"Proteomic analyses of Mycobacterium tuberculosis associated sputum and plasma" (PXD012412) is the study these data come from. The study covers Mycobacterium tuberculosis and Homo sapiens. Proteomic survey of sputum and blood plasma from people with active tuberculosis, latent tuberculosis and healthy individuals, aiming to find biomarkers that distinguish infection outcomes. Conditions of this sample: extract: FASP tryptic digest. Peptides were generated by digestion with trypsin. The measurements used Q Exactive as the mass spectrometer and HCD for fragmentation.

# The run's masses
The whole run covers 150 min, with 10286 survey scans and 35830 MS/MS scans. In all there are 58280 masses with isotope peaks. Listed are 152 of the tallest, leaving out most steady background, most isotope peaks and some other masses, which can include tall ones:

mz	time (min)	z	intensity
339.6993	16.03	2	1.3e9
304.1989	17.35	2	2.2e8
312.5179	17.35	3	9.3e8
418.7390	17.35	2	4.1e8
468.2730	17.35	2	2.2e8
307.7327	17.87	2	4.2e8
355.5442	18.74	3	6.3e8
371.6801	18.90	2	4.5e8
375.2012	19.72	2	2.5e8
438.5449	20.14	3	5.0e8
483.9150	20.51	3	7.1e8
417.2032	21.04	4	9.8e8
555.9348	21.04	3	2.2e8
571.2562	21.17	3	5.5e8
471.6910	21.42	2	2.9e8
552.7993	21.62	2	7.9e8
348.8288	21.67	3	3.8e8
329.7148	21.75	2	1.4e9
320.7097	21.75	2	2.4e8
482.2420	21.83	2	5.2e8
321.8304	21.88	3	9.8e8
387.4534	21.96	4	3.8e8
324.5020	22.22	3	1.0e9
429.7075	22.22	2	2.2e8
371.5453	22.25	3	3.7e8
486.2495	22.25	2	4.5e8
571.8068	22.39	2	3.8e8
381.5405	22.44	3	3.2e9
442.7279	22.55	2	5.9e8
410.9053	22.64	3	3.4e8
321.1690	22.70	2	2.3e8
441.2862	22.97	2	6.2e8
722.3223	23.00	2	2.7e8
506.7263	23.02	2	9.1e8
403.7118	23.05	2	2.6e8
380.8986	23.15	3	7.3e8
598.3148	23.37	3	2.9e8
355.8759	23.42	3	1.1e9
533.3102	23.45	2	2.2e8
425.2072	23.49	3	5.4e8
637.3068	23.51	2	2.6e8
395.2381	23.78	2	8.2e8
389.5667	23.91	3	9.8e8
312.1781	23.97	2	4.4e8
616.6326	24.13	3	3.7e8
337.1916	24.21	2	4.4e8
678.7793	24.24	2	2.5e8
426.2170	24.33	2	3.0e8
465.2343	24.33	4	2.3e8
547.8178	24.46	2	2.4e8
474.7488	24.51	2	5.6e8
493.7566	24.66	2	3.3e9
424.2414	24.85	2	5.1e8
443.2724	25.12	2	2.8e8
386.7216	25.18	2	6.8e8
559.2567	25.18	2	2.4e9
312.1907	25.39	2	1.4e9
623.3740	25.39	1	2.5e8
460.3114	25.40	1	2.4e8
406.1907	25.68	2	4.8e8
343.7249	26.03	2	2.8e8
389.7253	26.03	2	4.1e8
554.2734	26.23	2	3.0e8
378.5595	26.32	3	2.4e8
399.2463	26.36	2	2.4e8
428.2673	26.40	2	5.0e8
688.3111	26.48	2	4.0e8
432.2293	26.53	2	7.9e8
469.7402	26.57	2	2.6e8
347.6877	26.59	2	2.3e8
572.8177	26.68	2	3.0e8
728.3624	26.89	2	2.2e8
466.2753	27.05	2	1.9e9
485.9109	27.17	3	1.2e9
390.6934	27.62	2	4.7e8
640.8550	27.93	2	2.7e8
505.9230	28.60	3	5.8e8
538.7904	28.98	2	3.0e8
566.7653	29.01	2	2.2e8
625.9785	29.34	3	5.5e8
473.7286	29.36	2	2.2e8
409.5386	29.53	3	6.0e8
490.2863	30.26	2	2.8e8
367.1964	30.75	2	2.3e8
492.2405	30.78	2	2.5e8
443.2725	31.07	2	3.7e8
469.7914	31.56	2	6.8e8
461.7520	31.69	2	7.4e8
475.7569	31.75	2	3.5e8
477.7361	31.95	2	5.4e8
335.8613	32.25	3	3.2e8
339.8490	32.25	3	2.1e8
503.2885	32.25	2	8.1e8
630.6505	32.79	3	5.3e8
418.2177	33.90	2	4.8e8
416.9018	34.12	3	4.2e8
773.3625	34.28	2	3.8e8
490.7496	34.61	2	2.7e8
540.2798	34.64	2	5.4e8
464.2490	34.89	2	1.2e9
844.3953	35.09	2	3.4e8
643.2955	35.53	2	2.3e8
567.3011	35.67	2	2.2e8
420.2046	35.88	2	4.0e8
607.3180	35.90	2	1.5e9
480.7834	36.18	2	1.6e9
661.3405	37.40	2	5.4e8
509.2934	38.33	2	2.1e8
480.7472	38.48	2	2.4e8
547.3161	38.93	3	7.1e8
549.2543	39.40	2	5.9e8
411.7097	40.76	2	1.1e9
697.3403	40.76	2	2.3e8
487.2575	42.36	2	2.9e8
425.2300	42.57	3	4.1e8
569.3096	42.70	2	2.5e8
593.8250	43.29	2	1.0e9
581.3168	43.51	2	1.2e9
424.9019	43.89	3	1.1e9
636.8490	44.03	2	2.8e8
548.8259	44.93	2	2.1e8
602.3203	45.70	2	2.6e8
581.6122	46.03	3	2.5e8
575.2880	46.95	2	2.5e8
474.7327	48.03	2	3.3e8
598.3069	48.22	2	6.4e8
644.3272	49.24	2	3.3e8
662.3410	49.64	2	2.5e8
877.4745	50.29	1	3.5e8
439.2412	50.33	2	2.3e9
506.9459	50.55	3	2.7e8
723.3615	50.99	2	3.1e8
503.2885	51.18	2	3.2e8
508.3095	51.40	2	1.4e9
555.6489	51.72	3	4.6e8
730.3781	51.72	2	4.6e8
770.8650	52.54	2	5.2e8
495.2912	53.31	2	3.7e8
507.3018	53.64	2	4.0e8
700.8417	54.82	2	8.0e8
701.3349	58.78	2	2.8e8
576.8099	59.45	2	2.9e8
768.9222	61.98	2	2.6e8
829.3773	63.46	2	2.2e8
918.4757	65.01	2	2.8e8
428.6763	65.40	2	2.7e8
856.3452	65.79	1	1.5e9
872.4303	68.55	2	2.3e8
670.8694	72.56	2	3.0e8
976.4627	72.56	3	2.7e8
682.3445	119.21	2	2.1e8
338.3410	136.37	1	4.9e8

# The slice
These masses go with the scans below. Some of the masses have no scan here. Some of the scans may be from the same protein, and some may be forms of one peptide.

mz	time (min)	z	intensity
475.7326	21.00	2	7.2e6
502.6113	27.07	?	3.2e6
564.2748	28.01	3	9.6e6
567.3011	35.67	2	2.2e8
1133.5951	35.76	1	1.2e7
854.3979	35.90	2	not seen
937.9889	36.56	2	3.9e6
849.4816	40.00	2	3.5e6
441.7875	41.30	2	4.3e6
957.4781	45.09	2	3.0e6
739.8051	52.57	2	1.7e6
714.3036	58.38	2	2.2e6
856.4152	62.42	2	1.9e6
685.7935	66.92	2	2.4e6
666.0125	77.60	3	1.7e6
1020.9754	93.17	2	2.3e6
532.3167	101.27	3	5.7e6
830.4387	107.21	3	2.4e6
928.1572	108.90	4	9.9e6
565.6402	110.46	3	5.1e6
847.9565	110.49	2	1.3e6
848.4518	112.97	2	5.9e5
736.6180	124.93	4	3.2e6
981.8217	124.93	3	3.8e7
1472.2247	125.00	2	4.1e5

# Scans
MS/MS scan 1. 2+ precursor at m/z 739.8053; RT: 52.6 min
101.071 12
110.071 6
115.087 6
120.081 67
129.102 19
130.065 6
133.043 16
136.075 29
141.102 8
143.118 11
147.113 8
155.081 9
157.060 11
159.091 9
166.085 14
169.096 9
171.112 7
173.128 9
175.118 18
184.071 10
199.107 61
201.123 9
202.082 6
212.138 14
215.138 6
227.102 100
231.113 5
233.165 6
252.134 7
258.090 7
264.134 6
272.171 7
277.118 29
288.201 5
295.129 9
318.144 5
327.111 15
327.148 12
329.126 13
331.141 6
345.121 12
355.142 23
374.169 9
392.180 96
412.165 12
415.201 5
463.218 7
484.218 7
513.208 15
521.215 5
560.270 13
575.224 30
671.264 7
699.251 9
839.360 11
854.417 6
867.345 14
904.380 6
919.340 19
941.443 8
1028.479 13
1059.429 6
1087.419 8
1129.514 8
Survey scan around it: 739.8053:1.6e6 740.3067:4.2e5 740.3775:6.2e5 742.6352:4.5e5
Likeliest peptide: YGPPC[Carbamidomethyl]PSC[Carbamidomethyl]PAPEF
Confidence in the match: near certain, 99%
Next best: nothing close
Source protein: Immunoglobulin heavy constant gamma 4 (IGHG4, P01861)
Annotated peaks: Imm-F at 120.08, Imm-C(cam) at 133.04, Imm-Y at 136.08, y1+ at 166.09, int. GPP at 252.13, y2-H2O+ at 277.12, y2+ at 295.13, b3+ at 318.14, int. C[Carbamidomethyl]PS-H2O at 327.11, int. C[Carbamidomethyl]PA at 329.13, int. C[Carbamidomethyl]PS at 345.12, int. PPC[Carbamidomethyl] at 355.14, y3-H2O+ at 374.17, y3+ at 392.18, int. GPPC[Carbamidomethyl] at 412.17, b4+ at 415.20, y4+ at 463.22, int. PSC[Carbamidomethyl]PA at 513.21, y5+ at 560.27, b5+ at 575.22, y8+ at 904.38, b8+ at 919.34, a10+ at 1059.43, b10+ at 1087.42

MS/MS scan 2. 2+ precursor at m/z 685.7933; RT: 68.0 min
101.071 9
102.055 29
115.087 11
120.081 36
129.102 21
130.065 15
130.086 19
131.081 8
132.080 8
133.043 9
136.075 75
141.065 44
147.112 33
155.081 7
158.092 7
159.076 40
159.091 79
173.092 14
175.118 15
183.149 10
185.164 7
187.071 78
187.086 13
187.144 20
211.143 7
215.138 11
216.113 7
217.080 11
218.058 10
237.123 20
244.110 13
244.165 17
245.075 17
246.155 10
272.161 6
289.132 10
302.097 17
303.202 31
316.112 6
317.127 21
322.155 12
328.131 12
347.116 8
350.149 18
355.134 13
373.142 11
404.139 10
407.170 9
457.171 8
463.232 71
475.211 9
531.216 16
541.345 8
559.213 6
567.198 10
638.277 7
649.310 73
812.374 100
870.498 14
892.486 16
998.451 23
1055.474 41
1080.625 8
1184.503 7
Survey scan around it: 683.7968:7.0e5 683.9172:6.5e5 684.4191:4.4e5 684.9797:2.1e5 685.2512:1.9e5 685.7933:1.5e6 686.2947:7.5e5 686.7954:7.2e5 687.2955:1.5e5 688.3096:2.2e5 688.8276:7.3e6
Likeliest peptide: ADEGWYWC[Carbamidomethyl]GVK
Confidence in the match: near certain, 99%
Next best: nothing close
Source protein: Polymeric immunoglobulin receptor (PIGR, P01833)
Annotated peaks: Imm-E at 102.06, y1-H2O+ at 129.10, y1-NH3+ at 130.09, Imm-C(cam) at 133.04, Imm-Y at 136.08, y1+ at 147.11, a2+ at 159.08, Imm-W at 159.09, b2+ at 187.07, int. DE-CO at 217.08, int. C[Carbamidomethyl]G at 218.06, int. DE at 245.08, int. DEG at 302.10, y3+ at 303.20, b3+ at 316.11, int. C[Carbamidomethyl]GV at 317.13, int. WY-CO at 322.16, int. WC[Carbamidomethyl] at 347.12, int. WY at 350.15, int. WC[Carbamidomethyl]G at 404.14, int. GWY at 407.17, y4+ at 463.23, a5+ at 531.22, b5+ at 559.21, int. YWC[Carbamidomethyl]G at 567.20, y5+ at 649.31, y6+ at 812.37, y7+ at 998.45, y8+ at 1055.47

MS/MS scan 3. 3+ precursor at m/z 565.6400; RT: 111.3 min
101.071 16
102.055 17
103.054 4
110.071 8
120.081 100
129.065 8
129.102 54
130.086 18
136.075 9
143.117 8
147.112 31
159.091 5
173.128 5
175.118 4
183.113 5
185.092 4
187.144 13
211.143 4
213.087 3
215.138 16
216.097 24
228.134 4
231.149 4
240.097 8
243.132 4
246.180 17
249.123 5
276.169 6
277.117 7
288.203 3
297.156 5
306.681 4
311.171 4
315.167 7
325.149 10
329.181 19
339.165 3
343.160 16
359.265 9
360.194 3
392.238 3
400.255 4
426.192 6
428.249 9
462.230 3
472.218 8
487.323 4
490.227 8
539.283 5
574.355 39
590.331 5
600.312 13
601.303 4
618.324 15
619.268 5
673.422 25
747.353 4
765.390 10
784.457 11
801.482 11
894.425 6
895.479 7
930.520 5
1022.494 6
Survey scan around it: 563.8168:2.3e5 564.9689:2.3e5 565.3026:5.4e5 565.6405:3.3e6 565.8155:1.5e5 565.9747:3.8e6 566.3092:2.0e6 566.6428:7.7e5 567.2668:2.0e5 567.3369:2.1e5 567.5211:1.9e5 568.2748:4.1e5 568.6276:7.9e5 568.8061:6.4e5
Likeliest peptide: KFPSGTFEQVSQLVK
Confidence in the match: near certain, 99%
Next best: nothing close
Source protein: Vitamin D-binding protein (GC, P02774)
Annotated peaks: Imm-Q at 101.07, Imm-E at 102.06, Imm-F at 120.08, y1-H2O+ at 129.10, y1-NH3+ at 130.09, y1+ at 147.11, int. PS at 185.09, int. SQ at 216.10, int. QV at 228.13, y2+ at 246.18, int. TF at 249.12, b2+ at 276.17, int. FE at 277.12, int. QVS-H2O at 297.16, int. SQL-H2O at 311.17, int. QVS at 315.17, int. SQL at 329.18, int. PSGT at 343.16, y3+ at 359.27, y7-H2O++ at 392.24, int. VSQL at 428.25, y4+ at 487.32, int. PSGTF at 490.23, y5+ at 574.36, a6+ at 590.33, b6-H2O+ at 600.31, b6-NH3+ at 601.30, b6+ at 618.32, int. PSGTFE at 619.27, y6+ at 673.42, b7+ at 765.39, y7-NH3+ at 784.46, y7+ at 801.48, b8+ at 894.43, y8+ at 930.52, b9+ at 1022.49

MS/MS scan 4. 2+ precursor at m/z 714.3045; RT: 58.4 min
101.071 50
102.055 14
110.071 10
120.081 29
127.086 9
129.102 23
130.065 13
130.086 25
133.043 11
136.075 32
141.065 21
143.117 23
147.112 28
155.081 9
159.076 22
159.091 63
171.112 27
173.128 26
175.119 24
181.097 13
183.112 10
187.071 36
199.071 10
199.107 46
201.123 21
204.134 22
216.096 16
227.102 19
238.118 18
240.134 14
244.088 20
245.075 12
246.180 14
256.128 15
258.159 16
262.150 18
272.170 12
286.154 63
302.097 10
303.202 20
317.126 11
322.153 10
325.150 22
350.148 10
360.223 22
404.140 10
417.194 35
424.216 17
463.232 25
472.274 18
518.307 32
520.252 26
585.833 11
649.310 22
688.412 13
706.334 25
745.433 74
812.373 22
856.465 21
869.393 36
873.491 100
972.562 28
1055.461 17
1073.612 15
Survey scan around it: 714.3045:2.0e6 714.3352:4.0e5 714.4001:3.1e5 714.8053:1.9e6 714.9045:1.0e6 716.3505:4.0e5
Likeliest peptide: ADE[Carbamidomethyl]GWYWC[Carbamidomethyl]GVK
Confidence in the match: long shot, 35%
Next best: [Carbamidomethyl]-ADEGWYWC[Carbamidomethyl]GVK (long shot, 10%); none of these (toss-up, 55%)
Source protein: Polymeric immunoglobulin receptor (PIGR, P01833), if the peptide is right
Annotated peaks for the leading candidate: y1-H2O+ at 129.10, y1-NH3+ at 130.09, Imm-C(cam) at 133.04, Imm-Y at 136.08, y1+ at 147.11, a2+ at 159.08, Imm-W at 159.09, b2+ at 187.07, y2+ at 246.18, y3+ at 303.20, int. C[Carbamidomethyl]GV at 317.13, int. WC[Carbamidomethyl]G at 404.14, y4+ at 463.23, y5+ at 649.31, y6+ at 812.37

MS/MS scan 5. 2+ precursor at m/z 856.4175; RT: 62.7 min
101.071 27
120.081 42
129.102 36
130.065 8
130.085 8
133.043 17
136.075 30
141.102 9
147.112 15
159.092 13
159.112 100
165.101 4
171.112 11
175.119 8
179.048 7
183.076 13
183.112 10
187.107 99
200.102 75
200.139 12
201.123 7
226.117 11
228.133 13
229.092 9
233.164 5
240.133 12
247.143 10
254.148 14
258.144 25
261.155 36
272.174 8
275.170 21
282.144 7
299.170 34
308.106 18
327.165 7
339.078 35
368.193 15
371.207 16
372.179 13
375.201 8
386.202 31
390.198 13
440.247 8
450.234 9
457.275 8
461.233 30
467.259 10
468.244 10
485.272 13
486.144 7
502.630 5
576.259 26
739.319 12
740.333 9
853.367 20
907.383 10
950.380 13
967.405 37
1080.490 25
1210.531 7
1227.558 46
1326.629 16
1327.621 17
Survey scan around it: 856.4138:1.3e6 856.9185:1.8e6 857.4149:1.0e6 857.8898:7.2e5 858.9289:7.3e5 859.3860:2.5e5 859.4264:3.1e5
Likeliest peptide: SVAQVFLNNYDAENK
Confidence in the match: near certain, 99%
Next best: nothing close
Source protein: Myeloblastin (PRTN3, P24158)
Annotated peaks: Imm-Q at 101.07, Imm-F at 120.08, y1-H2O+ at 129.10, y1-NH3+ at 130.09, Imm-Y at 136.08, y1+ at 147.11, a2+ at 159.11, int. VA at 171.11, b2+ at 187.11, int. AQ at 200.10, int. QV-CO at 200.14, int. QV at 228.13, int. NN at 229.09, b3-H2O+ at 240.13, int. VF at 247.14, b3+ at 258.14, y2+ at 261.16, int. VAQ at 299.17, b4-H2O+ at 368.19, int. QVF at 375.20, b4+ at 386.20, y3+ at 390.20, a5+ at 457.28, y4+ at 461.23, b5-H2O+ at 467.26, b5-NH3+ at 468.24, b5+ at 485.27, y5+ at 576.26, y6+ at 739.32, y7+ at 853.37, y8-NH3+ at 950.38, y8+ at 967.41, y9+ at 1080.49, y10-NH3+ at 1210.53, y10+ at 1227.56, y11+ at 1326.63

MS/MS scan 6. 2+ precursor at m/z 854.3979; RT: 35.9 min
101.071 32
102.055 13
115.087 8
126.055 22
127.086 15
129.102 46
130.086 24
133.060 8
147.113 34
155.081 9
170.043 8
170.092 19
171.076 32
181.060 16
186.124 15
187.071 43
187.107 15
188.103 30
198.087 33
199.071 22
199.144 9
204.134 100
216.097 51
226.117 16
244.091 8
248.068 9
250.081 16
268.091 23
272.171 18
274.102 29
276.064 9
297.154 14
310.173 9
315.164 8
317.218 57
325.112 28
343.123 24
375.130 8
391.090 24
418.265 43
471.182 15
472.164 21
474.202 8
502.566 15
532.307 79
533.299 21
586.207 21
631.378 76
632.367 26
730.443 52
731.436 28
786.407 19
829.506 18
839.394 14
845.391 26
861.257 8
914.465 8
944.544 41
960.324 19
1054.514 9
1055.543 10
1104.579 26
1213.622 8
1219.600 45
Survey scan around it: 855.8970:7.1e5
Likeliest peptide: QSSGEN[Deamidated]C[Carbamidomethyl]DVVVNTLGK
Confidence in the match: very likely, 95%
Next best: nothing close
Source protein: Polymeric immunoglobulin receptor (PIGR, P01833)
Annotated peaks: a1+ at 101.07, Imm-E at 102.06, y1-H2O+ at 129.10, y1-NH3+ at 130.09, y1+ at 147.11, y2-H2O+ at 186.12, int. GE at 187.07, y2-NH3+ at 187.11, a2+ at 188.10, b2-H2O+ at 198.09, b2-NH3+ at 199.07, int. VV at 199.14, y2+ at 204.13, b2+ at 216.10, int. N[Deamidated]C[Carbamidomethyl]-CO at 248.07, int. SGE at 274.10, int. N[Deamidated]C[Carbamidomethyl] at 276.06, int. VNT-H2O at 297.15, int. VNT at 315.16, y3+ at 317.22, b4-NH3+ at 343.12, int. C[Carbamidomethyl]DV at 375.13, int. N[Deamidated]C[Carbamidomethyl]D at 391.09, y4+ at 418.27, b5-H2O+ at 471.18, b5-NH3+ at 472.16, int. C[Carbamidomethyl]DVV at 474.20, y5+ at 532.31, b6-H2O+ at 586.21, y6+ at 631.38, y7+ at 730.44, y8+ at 829.51, parent-H2O++ at 845.39, b8-H2O+ at 861.26, y9+ at 944.54, b9-H2O+ at 960.32, y10+ at 1104.58, y11+ at 1219.60

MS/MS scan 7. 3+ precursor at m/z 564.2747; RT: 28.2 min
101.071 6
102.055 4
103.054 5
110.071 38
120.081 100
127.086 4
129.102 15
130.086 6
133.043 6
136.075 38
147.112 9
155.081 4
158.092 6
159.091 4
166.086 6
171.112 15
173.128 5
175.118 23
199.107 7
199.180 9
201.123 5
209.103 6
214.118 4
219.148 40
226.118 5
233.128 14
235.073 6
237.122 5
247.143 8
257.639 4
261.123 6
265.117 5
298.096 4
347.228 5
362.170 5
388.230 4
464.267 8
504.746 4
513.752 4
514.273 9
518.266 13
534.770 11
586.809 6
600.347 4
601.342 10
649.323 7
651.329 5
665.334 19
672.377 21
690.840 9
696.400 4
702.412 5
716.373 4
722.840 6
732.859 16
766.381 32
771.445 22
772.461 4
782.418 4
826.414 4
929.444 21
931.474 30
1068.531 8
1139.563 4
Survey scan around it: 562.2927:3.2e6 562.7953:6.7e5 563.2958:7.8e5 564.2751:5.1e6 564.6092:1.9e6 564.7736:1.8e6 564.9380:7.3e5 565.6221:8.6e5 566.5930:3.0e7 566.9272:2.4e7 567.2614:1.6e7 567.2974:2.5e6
Likeliest peptide: FVM[Oxidation]SAAHC[Carbamidomethyl]VANVNVR
Confidence in the match: near certain, 99%
Next best: nothing close
Source protein: Neutrophil elastase (ELANE, P08246)
Annotated peaks: Imm-H at 110.07, Imm-F at 120.08, Imm-C(cam) at 133.04, y1-NH3+ at 158.09, int. VA at 171.11, y1+ at 175.12, int. AH at 209.10, int. NV at 214.12, a2+ at 219.15, int. M[Oxidation]S at 235.07, b2+ at 247.14, int. HC[Carbamidomethyl] at 298.10, y3+ at 388.23, y9++ at 534.77, y5+ at 601.34, y12++ at 649.32, y6+ at 672.38, y13-CH4SO++ at 690.84, y13++ at 722.84, y7+ at 771.45, y8+ at 931.47, y9+ at 1068.53, y10+ at 1139.56

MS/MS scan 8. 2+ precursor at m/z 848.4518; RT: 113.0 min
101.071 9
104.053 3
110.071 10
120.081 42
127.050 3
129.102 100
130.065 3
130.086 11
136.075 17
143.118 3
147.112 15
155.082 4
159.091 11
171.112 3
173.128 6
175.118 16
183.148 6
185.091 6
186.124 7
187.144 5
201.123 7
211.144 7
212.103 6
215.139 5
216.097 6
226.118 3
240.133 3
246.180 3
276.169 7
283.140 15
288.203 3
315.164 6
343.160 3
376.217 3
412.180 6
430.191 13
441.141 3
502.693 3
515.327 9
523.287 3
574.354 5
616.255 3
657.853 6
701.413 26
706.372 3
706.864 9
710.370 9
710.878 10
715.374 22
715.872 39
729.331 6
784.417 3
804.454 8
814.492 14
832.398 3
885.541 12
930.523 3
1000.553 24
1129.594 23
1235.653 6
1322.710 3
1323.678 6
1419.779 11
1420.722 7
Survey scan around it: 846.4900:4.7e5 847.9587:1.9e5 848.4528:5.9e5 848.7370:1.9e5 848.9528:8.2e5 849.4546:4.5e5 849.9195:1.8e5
Likeliest peptide: KFPSGTFEQVSQLVK at M+1
Confidence in the match: long shot, 25%
Next best: KFPSGTFEQ[Deamidated]VSQLVK (long shot, 10%); none of these (likely, 65%)
Source protein: Vitamin D-binding protein (GC, P02774), if the peptide is right
Annotated peaks for the leading candidate: Imm-Q at 101.07, Imm-F at 120.08, y1-H2O+ at 129.10, y1-NH3+ at 130.09, y1+ at 147.11, y2+ at 246.18, b2+ at 276.17, y5+ at 574.35, y13++ at 710.37, y13++ iso1 at 710.88, y8+ at 930.52, y11+ at 1235.65

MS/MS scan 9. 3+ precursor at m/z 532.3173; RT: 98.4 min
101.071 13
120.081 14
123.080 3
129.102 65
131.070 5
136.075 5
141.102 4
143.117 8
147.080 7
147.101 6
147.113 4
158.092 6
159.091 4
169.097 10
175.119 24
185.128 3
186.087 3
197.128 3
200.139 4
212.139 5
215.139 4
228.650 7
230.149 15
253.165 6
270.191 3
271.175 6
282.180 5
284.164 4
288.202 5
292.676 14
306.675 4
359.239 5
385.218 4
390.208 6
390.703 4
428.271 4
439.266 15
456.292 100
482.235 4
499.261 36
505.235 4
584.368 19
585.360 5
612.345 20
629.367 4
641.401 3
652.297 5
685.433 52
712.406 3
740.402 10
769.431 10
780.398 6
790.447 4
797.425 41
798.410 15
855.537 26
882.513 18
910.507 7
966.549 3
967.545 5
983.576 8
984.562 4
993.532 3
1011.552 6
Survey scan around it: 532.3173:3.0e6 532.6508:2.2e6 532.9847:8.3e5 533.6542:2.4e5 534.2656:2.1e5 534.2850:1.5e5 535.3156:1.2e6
Likeliest peptide: LRDNIQGITKPAIR
Confidence in the match: near certain, 99%
Next best: nothing close
Source protein: Histone H4 (H4C1, P62805)
Annotated peaks: Imm-Q at 101.07, int. PA-CO at 141.10, y1-NH3+ at 158.09, int. PA at 169.10, y1+ at 175.12, int. AI at 185.13, int. QG at 186.09, int. IT-H2O at 197.13, int. TK-H2O at 212.14, int. IT at 215.14, y4++ at 228.65, int. TK at 230.15, b2-NH3+ at 253.17, b2+ at 270.19, y2-NH3+ at 271.18, int. PAI at 282.18, y2+ at 288.20, b5++ at 306.68, y3+ at 359.24, b3+ at 385.22, b7-H2O++ at 390.21, b7-NH3++ at 390.70, y8++ at 428.27, y4-NH3+ at 439.27, y4+ at 456.29, b4-NH3+ at 482.24, b4+ at 499.26, b5+ at 612.35, y6+ at 685.43, a6+ at 712.41, b6+ at 740.40, a7+ at 769.43, b7-NH3+ at 780.40, b7+ at 797.43, y8+ at 855.54, a8+ at 882.51, b8+ at 910.51, b9+ at 1011.55

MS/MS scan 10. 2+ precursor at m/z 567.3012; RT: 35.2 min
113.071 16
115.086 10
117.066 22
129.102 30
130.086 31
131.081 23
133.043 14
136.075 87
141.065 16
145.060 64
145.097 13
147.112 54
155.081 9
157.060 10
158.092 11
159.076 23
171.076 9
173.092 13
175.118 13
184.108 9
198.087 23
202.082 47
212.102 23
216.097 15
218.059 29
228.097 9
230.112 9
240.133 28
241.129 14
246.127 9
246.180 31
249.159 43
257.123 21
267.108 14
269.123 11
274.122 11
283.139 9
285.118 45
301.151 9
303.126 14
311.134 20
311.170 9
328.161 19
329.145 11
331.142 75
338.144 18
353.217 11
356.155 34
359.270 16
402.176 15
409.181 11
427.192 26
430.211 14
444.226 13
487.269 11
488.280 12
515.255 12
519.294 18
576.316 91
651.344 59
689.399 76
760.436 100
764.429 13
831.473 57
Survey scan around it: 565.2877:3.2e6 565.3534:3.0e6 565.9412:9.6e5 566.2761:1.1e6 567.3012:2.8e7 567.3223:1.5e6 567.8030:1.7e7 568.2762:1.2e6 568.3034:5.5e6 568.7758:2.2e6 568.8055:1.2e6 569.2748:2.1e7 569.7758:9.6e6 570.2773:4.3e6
Likeliest peptide: SGGTAALGC[Carbamidomethyl]LVK
Confidence in the match: near certain, 99%
Next best: nothing close
Source protein: Immunoglobulin gamma-1 heavy chain (P0DOX5) (or a close relative)
Annotated peaks: a2+ at 117.07, y1-H2O+ at 129.10, y1-NH3+ at 130.09, int. GT-CO at 131.08, Imm-C(cam) at 133.04, int. GT-H2O at 141.07, b2+ at 145.06, int. TA-CO at 145.10, y1+ at 147.11, int. TA-H2O at 155.08, int. GT at 159.08, int. TA at 173.09, int. GGT-H2O at 198.09, b3+ at 202.08, int. GTA-H2O at 212.10, int. GGT at 216.10, int. GC[Carbamidomethyl] at 218.06, int. GTA at 230.11, int. C[Carbamidomethyl]L-CO at 246.13, y2+ at 246.18, int. C[Carbamidomethyl]L at 274.12, b4-H2O+ at 285.12, int. GTAA at 301.15, b4+ at 303.13, int. LGC[Carbamidomethyl] at 331.14, b5-H2O+ at 356.16, int. ALGC[Carbamidomethyl] at 402.18, b6-H2O+ at 427.19, int. GC[Carbamidomethyl]LV at 430.21, int. LGC[Carbamidomethyl]L at 444.23, y4+ at 519.29, y5+ at 576.32, y6+ at 689.40, y7+ at 760.44, y8+ at 831.47

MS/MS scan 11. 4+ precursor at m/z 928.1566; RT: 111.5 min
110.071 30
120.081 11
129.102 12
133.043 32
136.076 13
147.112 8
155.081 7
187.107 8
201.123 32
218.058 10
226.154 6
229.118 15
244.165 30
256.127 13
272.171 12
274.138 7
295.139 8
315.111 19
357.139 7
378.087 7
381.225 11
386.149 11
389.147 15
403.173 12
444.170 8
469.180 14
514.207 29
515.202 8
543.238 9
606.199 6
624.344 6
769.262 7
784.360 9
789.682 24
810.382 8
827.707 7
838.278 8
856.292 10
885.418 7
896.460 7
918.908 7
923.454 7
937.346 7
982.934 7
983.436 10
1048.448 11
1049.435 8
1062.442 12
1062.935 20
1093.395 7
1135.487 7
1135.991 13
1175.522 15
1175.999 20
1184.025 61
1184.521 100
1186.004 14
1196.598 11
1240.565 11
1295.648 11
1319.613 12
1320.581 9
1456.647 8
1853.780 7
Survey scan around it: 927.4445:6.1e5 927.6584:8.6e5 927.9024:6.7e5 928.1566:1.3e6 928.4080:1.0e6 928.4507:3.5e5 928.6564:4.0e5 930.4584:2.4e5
Likeliest peptide: no peptide assigned

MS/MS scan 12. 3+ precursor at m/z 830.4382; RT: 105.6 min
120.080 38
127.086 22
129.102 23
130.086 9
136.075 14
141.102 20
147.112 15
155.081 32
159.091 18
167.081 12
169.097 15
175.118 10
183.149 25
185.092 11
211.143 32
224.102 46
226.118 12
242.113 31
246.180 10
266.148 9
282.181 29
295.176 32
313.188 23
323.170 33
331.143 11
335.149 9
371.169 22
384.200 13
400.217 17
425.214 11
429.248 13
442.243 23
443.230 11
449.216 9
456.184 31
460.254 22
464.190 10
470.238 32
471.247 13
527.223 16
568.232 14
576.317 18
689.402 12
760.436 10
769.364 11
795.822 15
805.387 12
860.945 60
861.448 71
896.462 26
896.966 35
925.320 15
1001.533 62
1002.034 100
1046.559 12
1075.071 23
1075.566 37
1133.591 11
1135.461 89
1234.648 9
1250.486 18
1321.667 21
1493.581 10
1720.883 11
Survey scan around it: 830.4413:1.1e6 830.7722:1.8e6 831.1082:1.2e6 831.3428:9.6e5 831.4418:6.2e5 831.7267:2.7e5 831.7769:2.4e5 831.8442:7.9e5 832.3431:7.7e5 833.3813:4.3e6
Relative to scan 10, the neutral mass is about 1355.70 Da heavier. The peaks in common include that scan's y1+, y2+, y5+, y6+ and y7+.
Likeliest peptide: GPSVFPLAPSSKSTSGGTAALGC[Carbamidomethyl]LVK
Confidence in the match: near certain, 99%
Next best: nothing close
Source protein: Immunoglobulin gamma-1 heavy chain (P0DOX5) (or a close relative)
Annotated peaks: Imm-F at 120.08, a2+ at 127.09, y1-H2O+ at 129.10, y1-NH3+ at 130.09, y1+ at 147.11, b2+ at 155.08, b3-H2O+ at 224.10, b3+ at 242.11, y2+ at 246.18, int. PLA at 282.18, int. AALG at 313.19, b4-H2O+ at 323.17, int. LGC[Carbamidomethyl] at 331.14, int. PSSK at 400.22, int. FPLA at 429.25, b5-H2O+ at 470.24, y5+ at 576.32, y6+ at 689.40, y7+ at 760.44, y18++ at 860.95, y18++ iso1 at 861.45, y19++ at 896.46, y19++ iso1 at 896.97, y21++ at 1001.53, y21++ iso1 at 1002.03, y11+ at 1046.56, y22++ at 1075.07, y22++ iso1 at 1075.57, y12+ at 1133.59, y13+ at 1234.65, y14+ at 1321.67, y18+ at 1720.88

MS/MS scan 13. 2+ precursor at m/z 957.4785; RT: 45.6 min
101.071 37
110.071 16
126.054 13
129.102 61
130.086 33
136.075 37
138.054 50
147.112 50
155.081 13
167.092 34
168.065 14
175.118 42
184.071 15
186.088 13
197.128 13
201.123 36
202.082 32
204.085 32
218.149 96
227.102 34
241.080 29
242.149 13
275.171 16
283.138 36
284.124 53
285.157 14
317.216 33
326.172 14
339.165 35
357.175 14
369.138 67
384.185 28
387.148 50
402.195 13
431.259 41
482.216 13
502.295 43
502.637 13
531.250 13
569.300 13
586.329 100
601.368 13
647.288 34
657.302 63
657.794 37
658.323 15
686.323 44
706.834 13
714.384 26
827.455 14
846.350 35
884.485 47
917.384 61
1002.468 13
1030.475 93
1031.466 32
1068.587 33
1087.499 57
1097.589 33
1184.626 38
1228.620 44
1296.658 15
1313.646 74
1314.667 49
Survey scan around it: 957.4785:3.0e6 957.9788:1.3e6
Likeliest peptide: [Carbamidomethyl]-GSVTFHC[Carbamidomethyl]ALGPEVANVAK
Confidence in the match: likely, 70%
Next best: none of these (long shot, 30%)
Source protein: Polymeric immunoglobulin receptor (PIGR, P01833), if the peptide is right
Annotated peaks: Imm-H at 110.07, y1-H2O+ at 129.10, y1-NH3+ at 130.09, y1+ at 147.11, int. GP at 155.08, b2-H2O+ at 184.07, int. AN at 186.09, y2-NH3+ at 201.12, b2+ at 202.08, y2+ at 218.15, int. PE at 227.10, int. ALG at 242.15, b3-H2O+ at 283.14, int. GPE at 284.12, int. VAN at 285.16, y3+ at 317.22, int. PEV at 326.17, b4-H2O+ at 384.19, b4+ at 402.20, y4+ at 431.26, int. HC[Carbamidomethyl]AL at 482.22, y5+ at 502.30, b5-H2O+ at 531.25, y6+ at 601.37, b12++ at 657.30, a6+ at 658.32, b6+ at 686.32, b13++ at 706.83, y8+ at 827.46, b7+ at 846.35, y9+ at 884.49, b8+ at 917.38, b9+ at 1030.48, y11+ at 1068.59, b10+ at 1087.50, y12+ at 1228.62

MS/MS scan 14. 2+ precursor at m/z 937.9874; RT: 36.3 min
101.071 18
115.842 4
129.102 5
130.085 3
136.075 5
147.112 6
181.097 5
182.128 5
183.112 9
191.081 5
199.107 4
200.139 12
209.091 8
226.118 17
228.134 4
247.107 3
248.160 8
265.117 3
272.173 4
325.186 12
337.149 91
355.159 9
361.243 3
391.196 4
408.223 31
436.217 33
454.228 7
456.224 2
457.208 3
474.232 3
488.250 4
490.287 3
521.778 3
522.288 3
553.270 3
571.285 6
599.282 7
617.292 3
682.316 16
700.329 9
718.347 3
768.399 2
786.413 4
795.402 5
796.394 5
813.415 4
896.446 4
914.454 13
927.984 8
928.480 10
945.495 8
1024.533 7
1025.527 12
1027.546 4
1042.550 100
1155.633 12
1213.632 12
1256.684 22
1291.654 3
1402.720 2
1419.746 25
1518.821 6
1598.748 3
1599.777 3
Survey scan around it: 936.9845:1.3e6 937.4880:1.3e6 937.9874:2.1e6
Likeliest peptide: none found
Several fragments fit a peptide of similar m/z: EPQVYTLPPSRDELTK, charge 2, m/z 936.98; its peaks: y1+ at 147.11, y2+ at 248.16, b3+ at 355.16, y3+ at 361.24, b4+ at 454.23, y4+ at 490.29, b5+ at 617.29, b8+ at 928.48, y8+ at 945.50, b9+ at 1025.53, y9+ at 1042.55, y10+ at 1155.63, y11+ at 1256.68, y12+ at 1419.75, y13+ at 1518.82

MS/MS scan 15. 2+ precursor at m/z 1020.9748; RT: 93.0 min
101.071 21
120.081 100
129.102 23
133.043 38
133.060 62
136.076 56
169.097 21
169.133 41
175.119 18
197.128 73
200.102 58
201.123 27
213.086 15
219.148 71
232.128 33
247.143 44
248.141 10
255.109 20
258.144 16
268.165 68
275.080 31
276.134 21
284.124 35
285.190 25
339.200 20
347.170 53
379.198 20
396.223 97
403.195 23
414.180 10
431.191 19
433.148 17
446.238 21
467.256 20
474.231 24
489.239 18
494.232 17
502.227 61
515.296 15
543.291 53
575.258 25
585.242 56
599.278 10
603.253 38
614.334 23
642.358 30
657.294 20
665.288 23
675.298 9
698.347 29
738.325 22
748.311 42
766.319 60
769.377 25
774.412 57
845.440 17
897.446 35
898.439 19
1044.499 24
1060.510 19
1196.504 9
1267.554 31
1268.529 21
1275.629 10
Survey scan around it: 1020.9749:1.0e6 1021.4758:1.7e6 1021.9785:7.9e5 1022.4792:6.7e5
Likeliest peptide: GGC[Carbamidomethyl]ASGLYPDAFAPVAQFVN
Confidence in the match: very likely, 90%
Next best: nothing close
Source protein: Neutrophil elastase (ELANE, P08246)
Annotated peaks: Imm-Q at 101.07, Imm-F at 120.08, Imm-C(cam) at 133.04, y1+ at 133.06, Imm-Y at 136.08, y2+ at 232.13, int. SGL at 258.14, int. APV at 268.17, b3+ at 275.08, int. PDA at 284.12, int. APVA at 339.20, int. AQF at 347.17, y3+ at 379.20, int. PVAQ at 396.22, int. PDAF at 431.19, b5+ at 433.15, int. VAQF at 446.24, int. PDAFA at 502.23, int. PVAQF at 543.29, a7+ at 575.26, b7-H2O+ at 585.24, int. PDAFAP at 599.28, b7+ at 603.25, int. PVAQFV at 642.36, a8+ at 738.33, b8-H2O+ at 748.31, b8+ at 766.32, y7+ at 774.41, y8+ at 845.44, b12+ at 1196.50, b13+ at 1267.55, y12+ at 1275.63

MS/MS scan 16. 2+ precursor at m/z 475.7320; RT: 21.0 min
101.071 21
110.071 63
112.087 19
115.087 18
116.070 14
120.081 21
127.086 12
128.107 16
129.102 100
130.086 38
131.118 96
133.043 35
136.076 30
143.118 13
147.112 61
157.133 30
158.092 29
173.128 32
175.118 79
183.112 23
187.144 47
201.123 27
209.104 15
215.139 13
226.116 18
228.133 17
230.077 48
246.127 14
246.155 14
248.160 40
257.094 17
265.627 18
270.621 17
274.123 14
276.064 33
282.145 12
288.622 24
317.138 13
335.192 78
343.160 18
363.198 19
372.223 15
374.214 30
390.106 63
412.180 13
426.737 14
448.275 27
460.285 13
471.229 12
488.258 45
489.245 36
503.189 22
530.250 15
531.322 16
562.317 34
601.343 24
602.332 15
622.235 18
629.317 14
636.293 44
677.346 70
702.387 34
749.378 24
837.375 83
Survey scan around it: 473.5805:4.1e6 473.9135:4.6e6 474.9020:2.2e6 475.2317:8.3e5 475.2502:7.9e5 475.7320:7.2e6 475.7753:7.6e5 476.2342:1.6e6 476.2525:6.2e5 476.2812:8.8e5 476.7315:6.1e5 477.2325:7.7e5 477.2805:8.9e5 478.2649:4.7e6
Likeliest peptide: LC[Carbamidomethyl]DNLSTK
Confidence in the match: near certain, 99%
Next best: nothing close
Source protein: Vitamin D-binding protein (GC, P02774)
Annotated peaks: y1-H2O+ at 129.10, y1-NH3+ at 130.09, Imm-C(cam) at 133.04, y1+ at 147.11, a2+ at 246.13, y2+ at 248.16, b2+ at 274.12, y3+ at 335.19, int. DNL at 343.16, int. C[Carbamidomethyl]DN at 390.11, y4+ at 448.28, b4+ at 503.19, y5+ at 562.32, y6+ at 677.35, y7+ at 837.38
Likely co-fragmented peptide: RC[Carbamidomethyl]M[Oxidation]GTVTLNQAR, charge 3, m/z 474.90; its peaks: y1+ at 175.12, y2+ at 246.16, b2+ at 317.14, y3+ at 374.21, y4+ at 488.26, y5+ at 601.34, y6+ at 702.39

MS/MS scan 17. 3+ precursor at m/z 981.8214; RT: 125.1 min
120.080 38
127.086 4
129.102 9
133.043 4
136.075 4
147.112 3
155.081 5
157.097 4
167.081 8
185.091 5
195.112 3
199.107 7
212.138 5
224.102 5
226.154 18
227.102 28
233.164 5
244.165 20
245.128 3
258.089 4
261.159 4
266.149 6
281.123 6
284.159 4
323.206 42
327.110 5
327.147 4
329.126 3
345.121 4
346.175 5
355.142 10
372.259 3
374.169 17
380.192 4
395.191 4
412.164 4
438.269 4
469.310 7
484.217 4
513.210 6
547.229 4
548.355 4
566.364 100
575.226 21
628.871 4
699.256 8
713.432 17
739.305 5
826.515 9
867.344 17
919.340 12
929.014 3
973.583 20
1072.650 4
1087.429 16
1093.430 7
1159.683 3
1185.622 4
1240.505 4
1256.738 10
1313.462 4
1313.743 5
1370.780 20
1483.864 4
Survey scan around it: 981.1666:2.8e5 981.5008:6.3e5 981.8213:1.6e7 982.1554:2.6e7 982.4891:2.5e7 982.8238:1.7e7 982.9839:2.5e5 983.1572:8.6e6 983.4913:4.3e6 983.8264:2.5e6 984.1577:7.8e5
Against scan 1, this peptide measures about 1464.85 Da heavier. Shared peaks include that scan's b5+, b8+ and b10+.
Likeliest peptide: YGPPC[Carbamidomethyl]PSC[Carbamidomethyl]PAPEFLGGPSVFLFPPKPK
Confidence in the match: near certain, 99%
Next best: nothing close
Source protein: Immunoglobulin heavy constant gamma 4 (IGHG4, P01861)
Annotated peaks: Imm-F at 120.08, int. GP-CO at 127.09, y1-H2O+ at 129.10, Imm-C(cam) at 133.04, Imm-Y at 136.08, y1+ at 147.11, int. GP at 155.08, int. PS-CO at 157.10, int. PS-H2O at 167.08, int. PS at 185.09, int. PP at 195.11, int. PE-CO at 199.11, y2-H2O+ at 226.15, int. PE at 227.10, int. FL-CO at 233.16, y2+ at 244.17, int. FP at 245.13, int. PC[Carbamidomethyl] at 258.09, int. FL at 261.16, int. PAP at 266.15, int. PSV at 284.16, int. PPK at 323.21, int. C[Carbamidomethyl]PS-H2O at 327.11, int. C[Carbamidomethyl]PA at 329.13, int. C[Carbamidomethyl]PS at 345.12, int. PPC[Carbamidomethyl] at 355.14, y3+ at 372.26, int. PEF at 374.17, int. PAPE at 395.19, int. GPPC[Carbamidomethyl] at 412.16, y4+ at 469.31, int. PSC[Carbamidomethyl]PA at 513.21, a5+ at 547.23, y5+ at 566.36, b5+ at 575.23, y11++ at 628.87, int. PPC[Carbamidomethyl]PSC[Carbamidomethyl] at 699.26, y6+ at 713.43, y7+ at 826.52, b8+ at 919.34, y17++ at 929.01, y8+ at 973.58, y9+ at 1072.65, b10+ at 1087.43, y10+ at 1159.68, y11+ at 1256.74, y13+ at 1370.78, y14+ at 1483.86

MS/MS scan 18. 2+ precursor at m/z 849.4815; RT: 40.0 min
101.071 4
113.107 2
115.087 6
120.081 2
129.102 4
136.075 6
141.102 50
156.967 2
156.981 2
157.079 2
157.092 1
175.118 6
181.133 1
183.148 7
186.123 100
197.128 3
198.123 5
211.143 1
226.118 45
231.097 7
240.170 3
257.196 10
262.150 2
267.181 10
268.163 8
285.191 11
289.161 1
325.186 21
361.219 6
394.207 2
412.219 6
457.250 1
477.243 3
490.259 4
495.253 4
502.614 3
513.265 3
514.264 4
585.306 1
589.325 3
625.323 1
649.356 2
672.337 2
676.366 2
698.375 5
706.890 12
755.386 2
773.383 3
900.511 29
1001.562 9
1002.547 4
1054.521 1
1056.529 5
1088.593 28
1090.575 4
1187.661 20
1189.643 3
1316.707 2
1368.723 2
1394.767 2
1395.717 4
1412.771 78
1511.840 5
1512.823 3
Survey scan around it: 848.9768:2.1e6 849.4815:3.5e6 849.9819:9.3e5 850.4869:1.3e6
Likeliest peptide: unidentified

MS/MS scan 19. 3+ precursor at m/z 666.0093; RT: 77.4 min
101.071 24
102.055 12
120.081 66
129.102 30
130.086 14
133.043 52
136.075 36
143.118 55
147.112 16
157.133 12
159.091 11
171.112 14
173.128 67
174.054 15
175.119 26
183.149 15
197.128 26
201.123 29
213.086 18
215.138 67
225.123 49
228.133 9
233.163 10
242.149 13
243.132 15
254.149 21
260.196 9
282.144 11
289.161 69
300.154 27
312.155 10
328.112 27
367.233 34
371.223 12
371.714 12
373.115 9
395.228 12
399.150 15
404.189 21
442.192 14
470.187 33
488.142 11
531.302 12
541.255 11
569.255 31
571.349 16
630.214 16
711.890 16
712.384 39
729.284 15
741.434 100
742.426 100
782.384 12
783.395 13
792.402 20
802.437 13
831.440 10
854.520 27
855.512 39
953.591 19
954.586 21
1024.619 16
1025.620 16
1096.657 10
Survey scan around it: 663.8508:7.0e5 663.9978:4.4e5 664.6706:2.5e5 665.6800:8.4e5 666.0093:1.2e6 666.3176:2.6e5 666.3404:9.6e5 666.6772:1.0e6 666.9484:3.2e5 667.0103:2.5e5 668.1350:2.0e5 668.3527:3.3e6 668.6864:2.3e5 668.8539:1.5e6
Likeliest peptide: ELGIC[Carbamidomethyl]PDDAAVIPIKN[Deamidated]NR
Confidence in the match: very likely, 90%
Next best: ELGIC[Carbamidomethyl]PDDAAVIPIKNN[Deamidated]R (long shot, 5%)
Source protein: Prolactin-inducible protein (PIP, P12273)
Annotated peaks for the leading candidate: a1+ at 102.06, Imm-C(cam) at 133.04, y1+ at 175.12, a2+ at 215.14, b2-H2O+ at 225.12, int. AAV at 242.15, b2+ at 243.13, b3-H2O+ at 282.14, y2+ at 289.16, b3+ at 300.15, int. PDD at 328.11, y6++ at 371.71, b4-H2O+ at 395.23, int. PDDA at 399.15, y3+ at 404.19, int. PDDAA at 470.19, int. PDDAAV at 569.26, y13++ at 712.38, y6+ at 742.43, y14-H2O++ at 783.40, y14++ at 792.40, y7+ at 855.51, y8+ at 954.59, y9+ at 1025.62, y10+ at 1096.66

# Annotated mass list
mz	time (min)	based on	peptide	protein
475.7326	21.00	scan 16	LC[Carbamidomethyl]DNLSTK	GC
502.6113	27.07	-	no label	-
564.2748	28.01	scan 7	FVM[Oxidation]SAAHC[Carbamidomethyl]VANVNVR	ELANE
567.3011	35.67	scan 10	SGGTAALGC[Carbamidomethyl]LVK	Immunoglobulin gamma-1 heavy chain (P0DOX5) (or a close relative)
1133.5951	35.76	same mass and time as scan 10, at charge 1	SGGTAALGC[Carbamidomethyl]LVK	Immunoglobulin gamma-1 heavy chain (P0DOX5) (or a close relative)
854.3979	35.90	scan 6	QSSGEN[Deamidated]C[Carbamidomethyl]DVVVNTLGK	PIGR
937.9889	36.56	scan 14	no label	-
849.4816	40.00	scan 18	no label	-
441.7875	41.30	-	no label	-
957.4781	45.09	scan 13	[Carbamidomethyl]-GSVTFHC[Carbamidomethyl]ALGPEVANVAK (uncertain)	PIGR, if the peptide is right
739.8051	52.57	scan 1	YGPPC[Carbamidomethyl]PSC[Carbamidomethyl]PAPEF	IGHG4
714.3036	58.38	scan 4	ADE[Carbamidomethyl]GWYWC[Carbamidomethyl]GVK (only a guess)	PIGR, if the peptide is right
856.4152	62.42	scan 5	SVAQVFLNNYDAENK	PRTN3
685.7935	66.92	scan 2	ADEGWYWC[Carbamidomethyl]GVK	PIGR
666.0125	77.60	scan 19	ELGIC[Carbamidomethyl]PDDAAVIPIKN[Deamidated]NR (site uncertain)	PIP
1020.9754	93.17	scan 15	GGC[Carbamidomethyl]ASGLYPDAFAPVAQFVN	ELANE
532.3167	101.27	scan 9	LRDNIQGITKPAIR	H4C1
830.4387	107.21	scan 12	GPSVFPLAPSSKSTSGGTAALGC[Carbamidomethyl]LVK	Immunoglobulin gamma-1 heavy chain (P0DOX5) (or a close relative)
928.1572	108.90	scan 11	no label	-
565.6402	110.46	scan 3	KFPSGTFEQVSQLVK	GC
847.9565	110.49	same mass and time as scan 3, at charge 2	KFPSGTFEQVSQLVK	GC
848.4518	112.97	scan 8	KFPSGTFEQVSQLVK at M+1 (only a guess)	GC, if the peptide is right
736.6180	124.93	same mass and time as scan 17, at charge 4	YGPPC[Carbamidomethyl]PSC[Carbamidomethyl]PAPEFLGGPSVFLFPPKPK	IGHG4
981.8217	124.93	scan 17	YGPPC[Carbamidomethyl]PSC[Carbamidomethyl]PAPEFLGGPSVFLFPPKPK	IGHG4
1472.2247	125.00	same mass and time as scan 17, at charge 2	YGPPC[Carbamidomethyl]PSC[Carbamidomethyl]PAPEFLGGPSVFLFPPKPK	IGHG4

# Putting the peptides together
- Scans 1 and 17: 2 peptides of Immunoglobulin heavy constant gamma 4 (IGHG4, P01861). These scans cover residues 102-128 of its 396 residues.
- Scans 2 and 6: 2 peptides of Polymeric immunoglobulin receptor (PIGR, P01833). These scans cover residues 273-288 and 537-547 of its 764 residues. Scans 4 and 13 may belong here too.
- Scans 3 and 16: 2 peptides of Vitamin D-binding protein (GC, P02774). These scans cover residues 51-65 and 285-292 of its 474 residues. Scan 8 may belong here too.
- Scans 7 and 15: 2 peptides of Neutrophil elastase (ELANE, P08246). These scans cover residues 64-78 and 221-240 of its 267 residues.
- Scans 10 and 12: 2 peptides of Immunoglobulin gamma-1 heavy chain (P0DOX5). These scans cover residues 124-149 of its 449 residues. Each could also come from a close relative.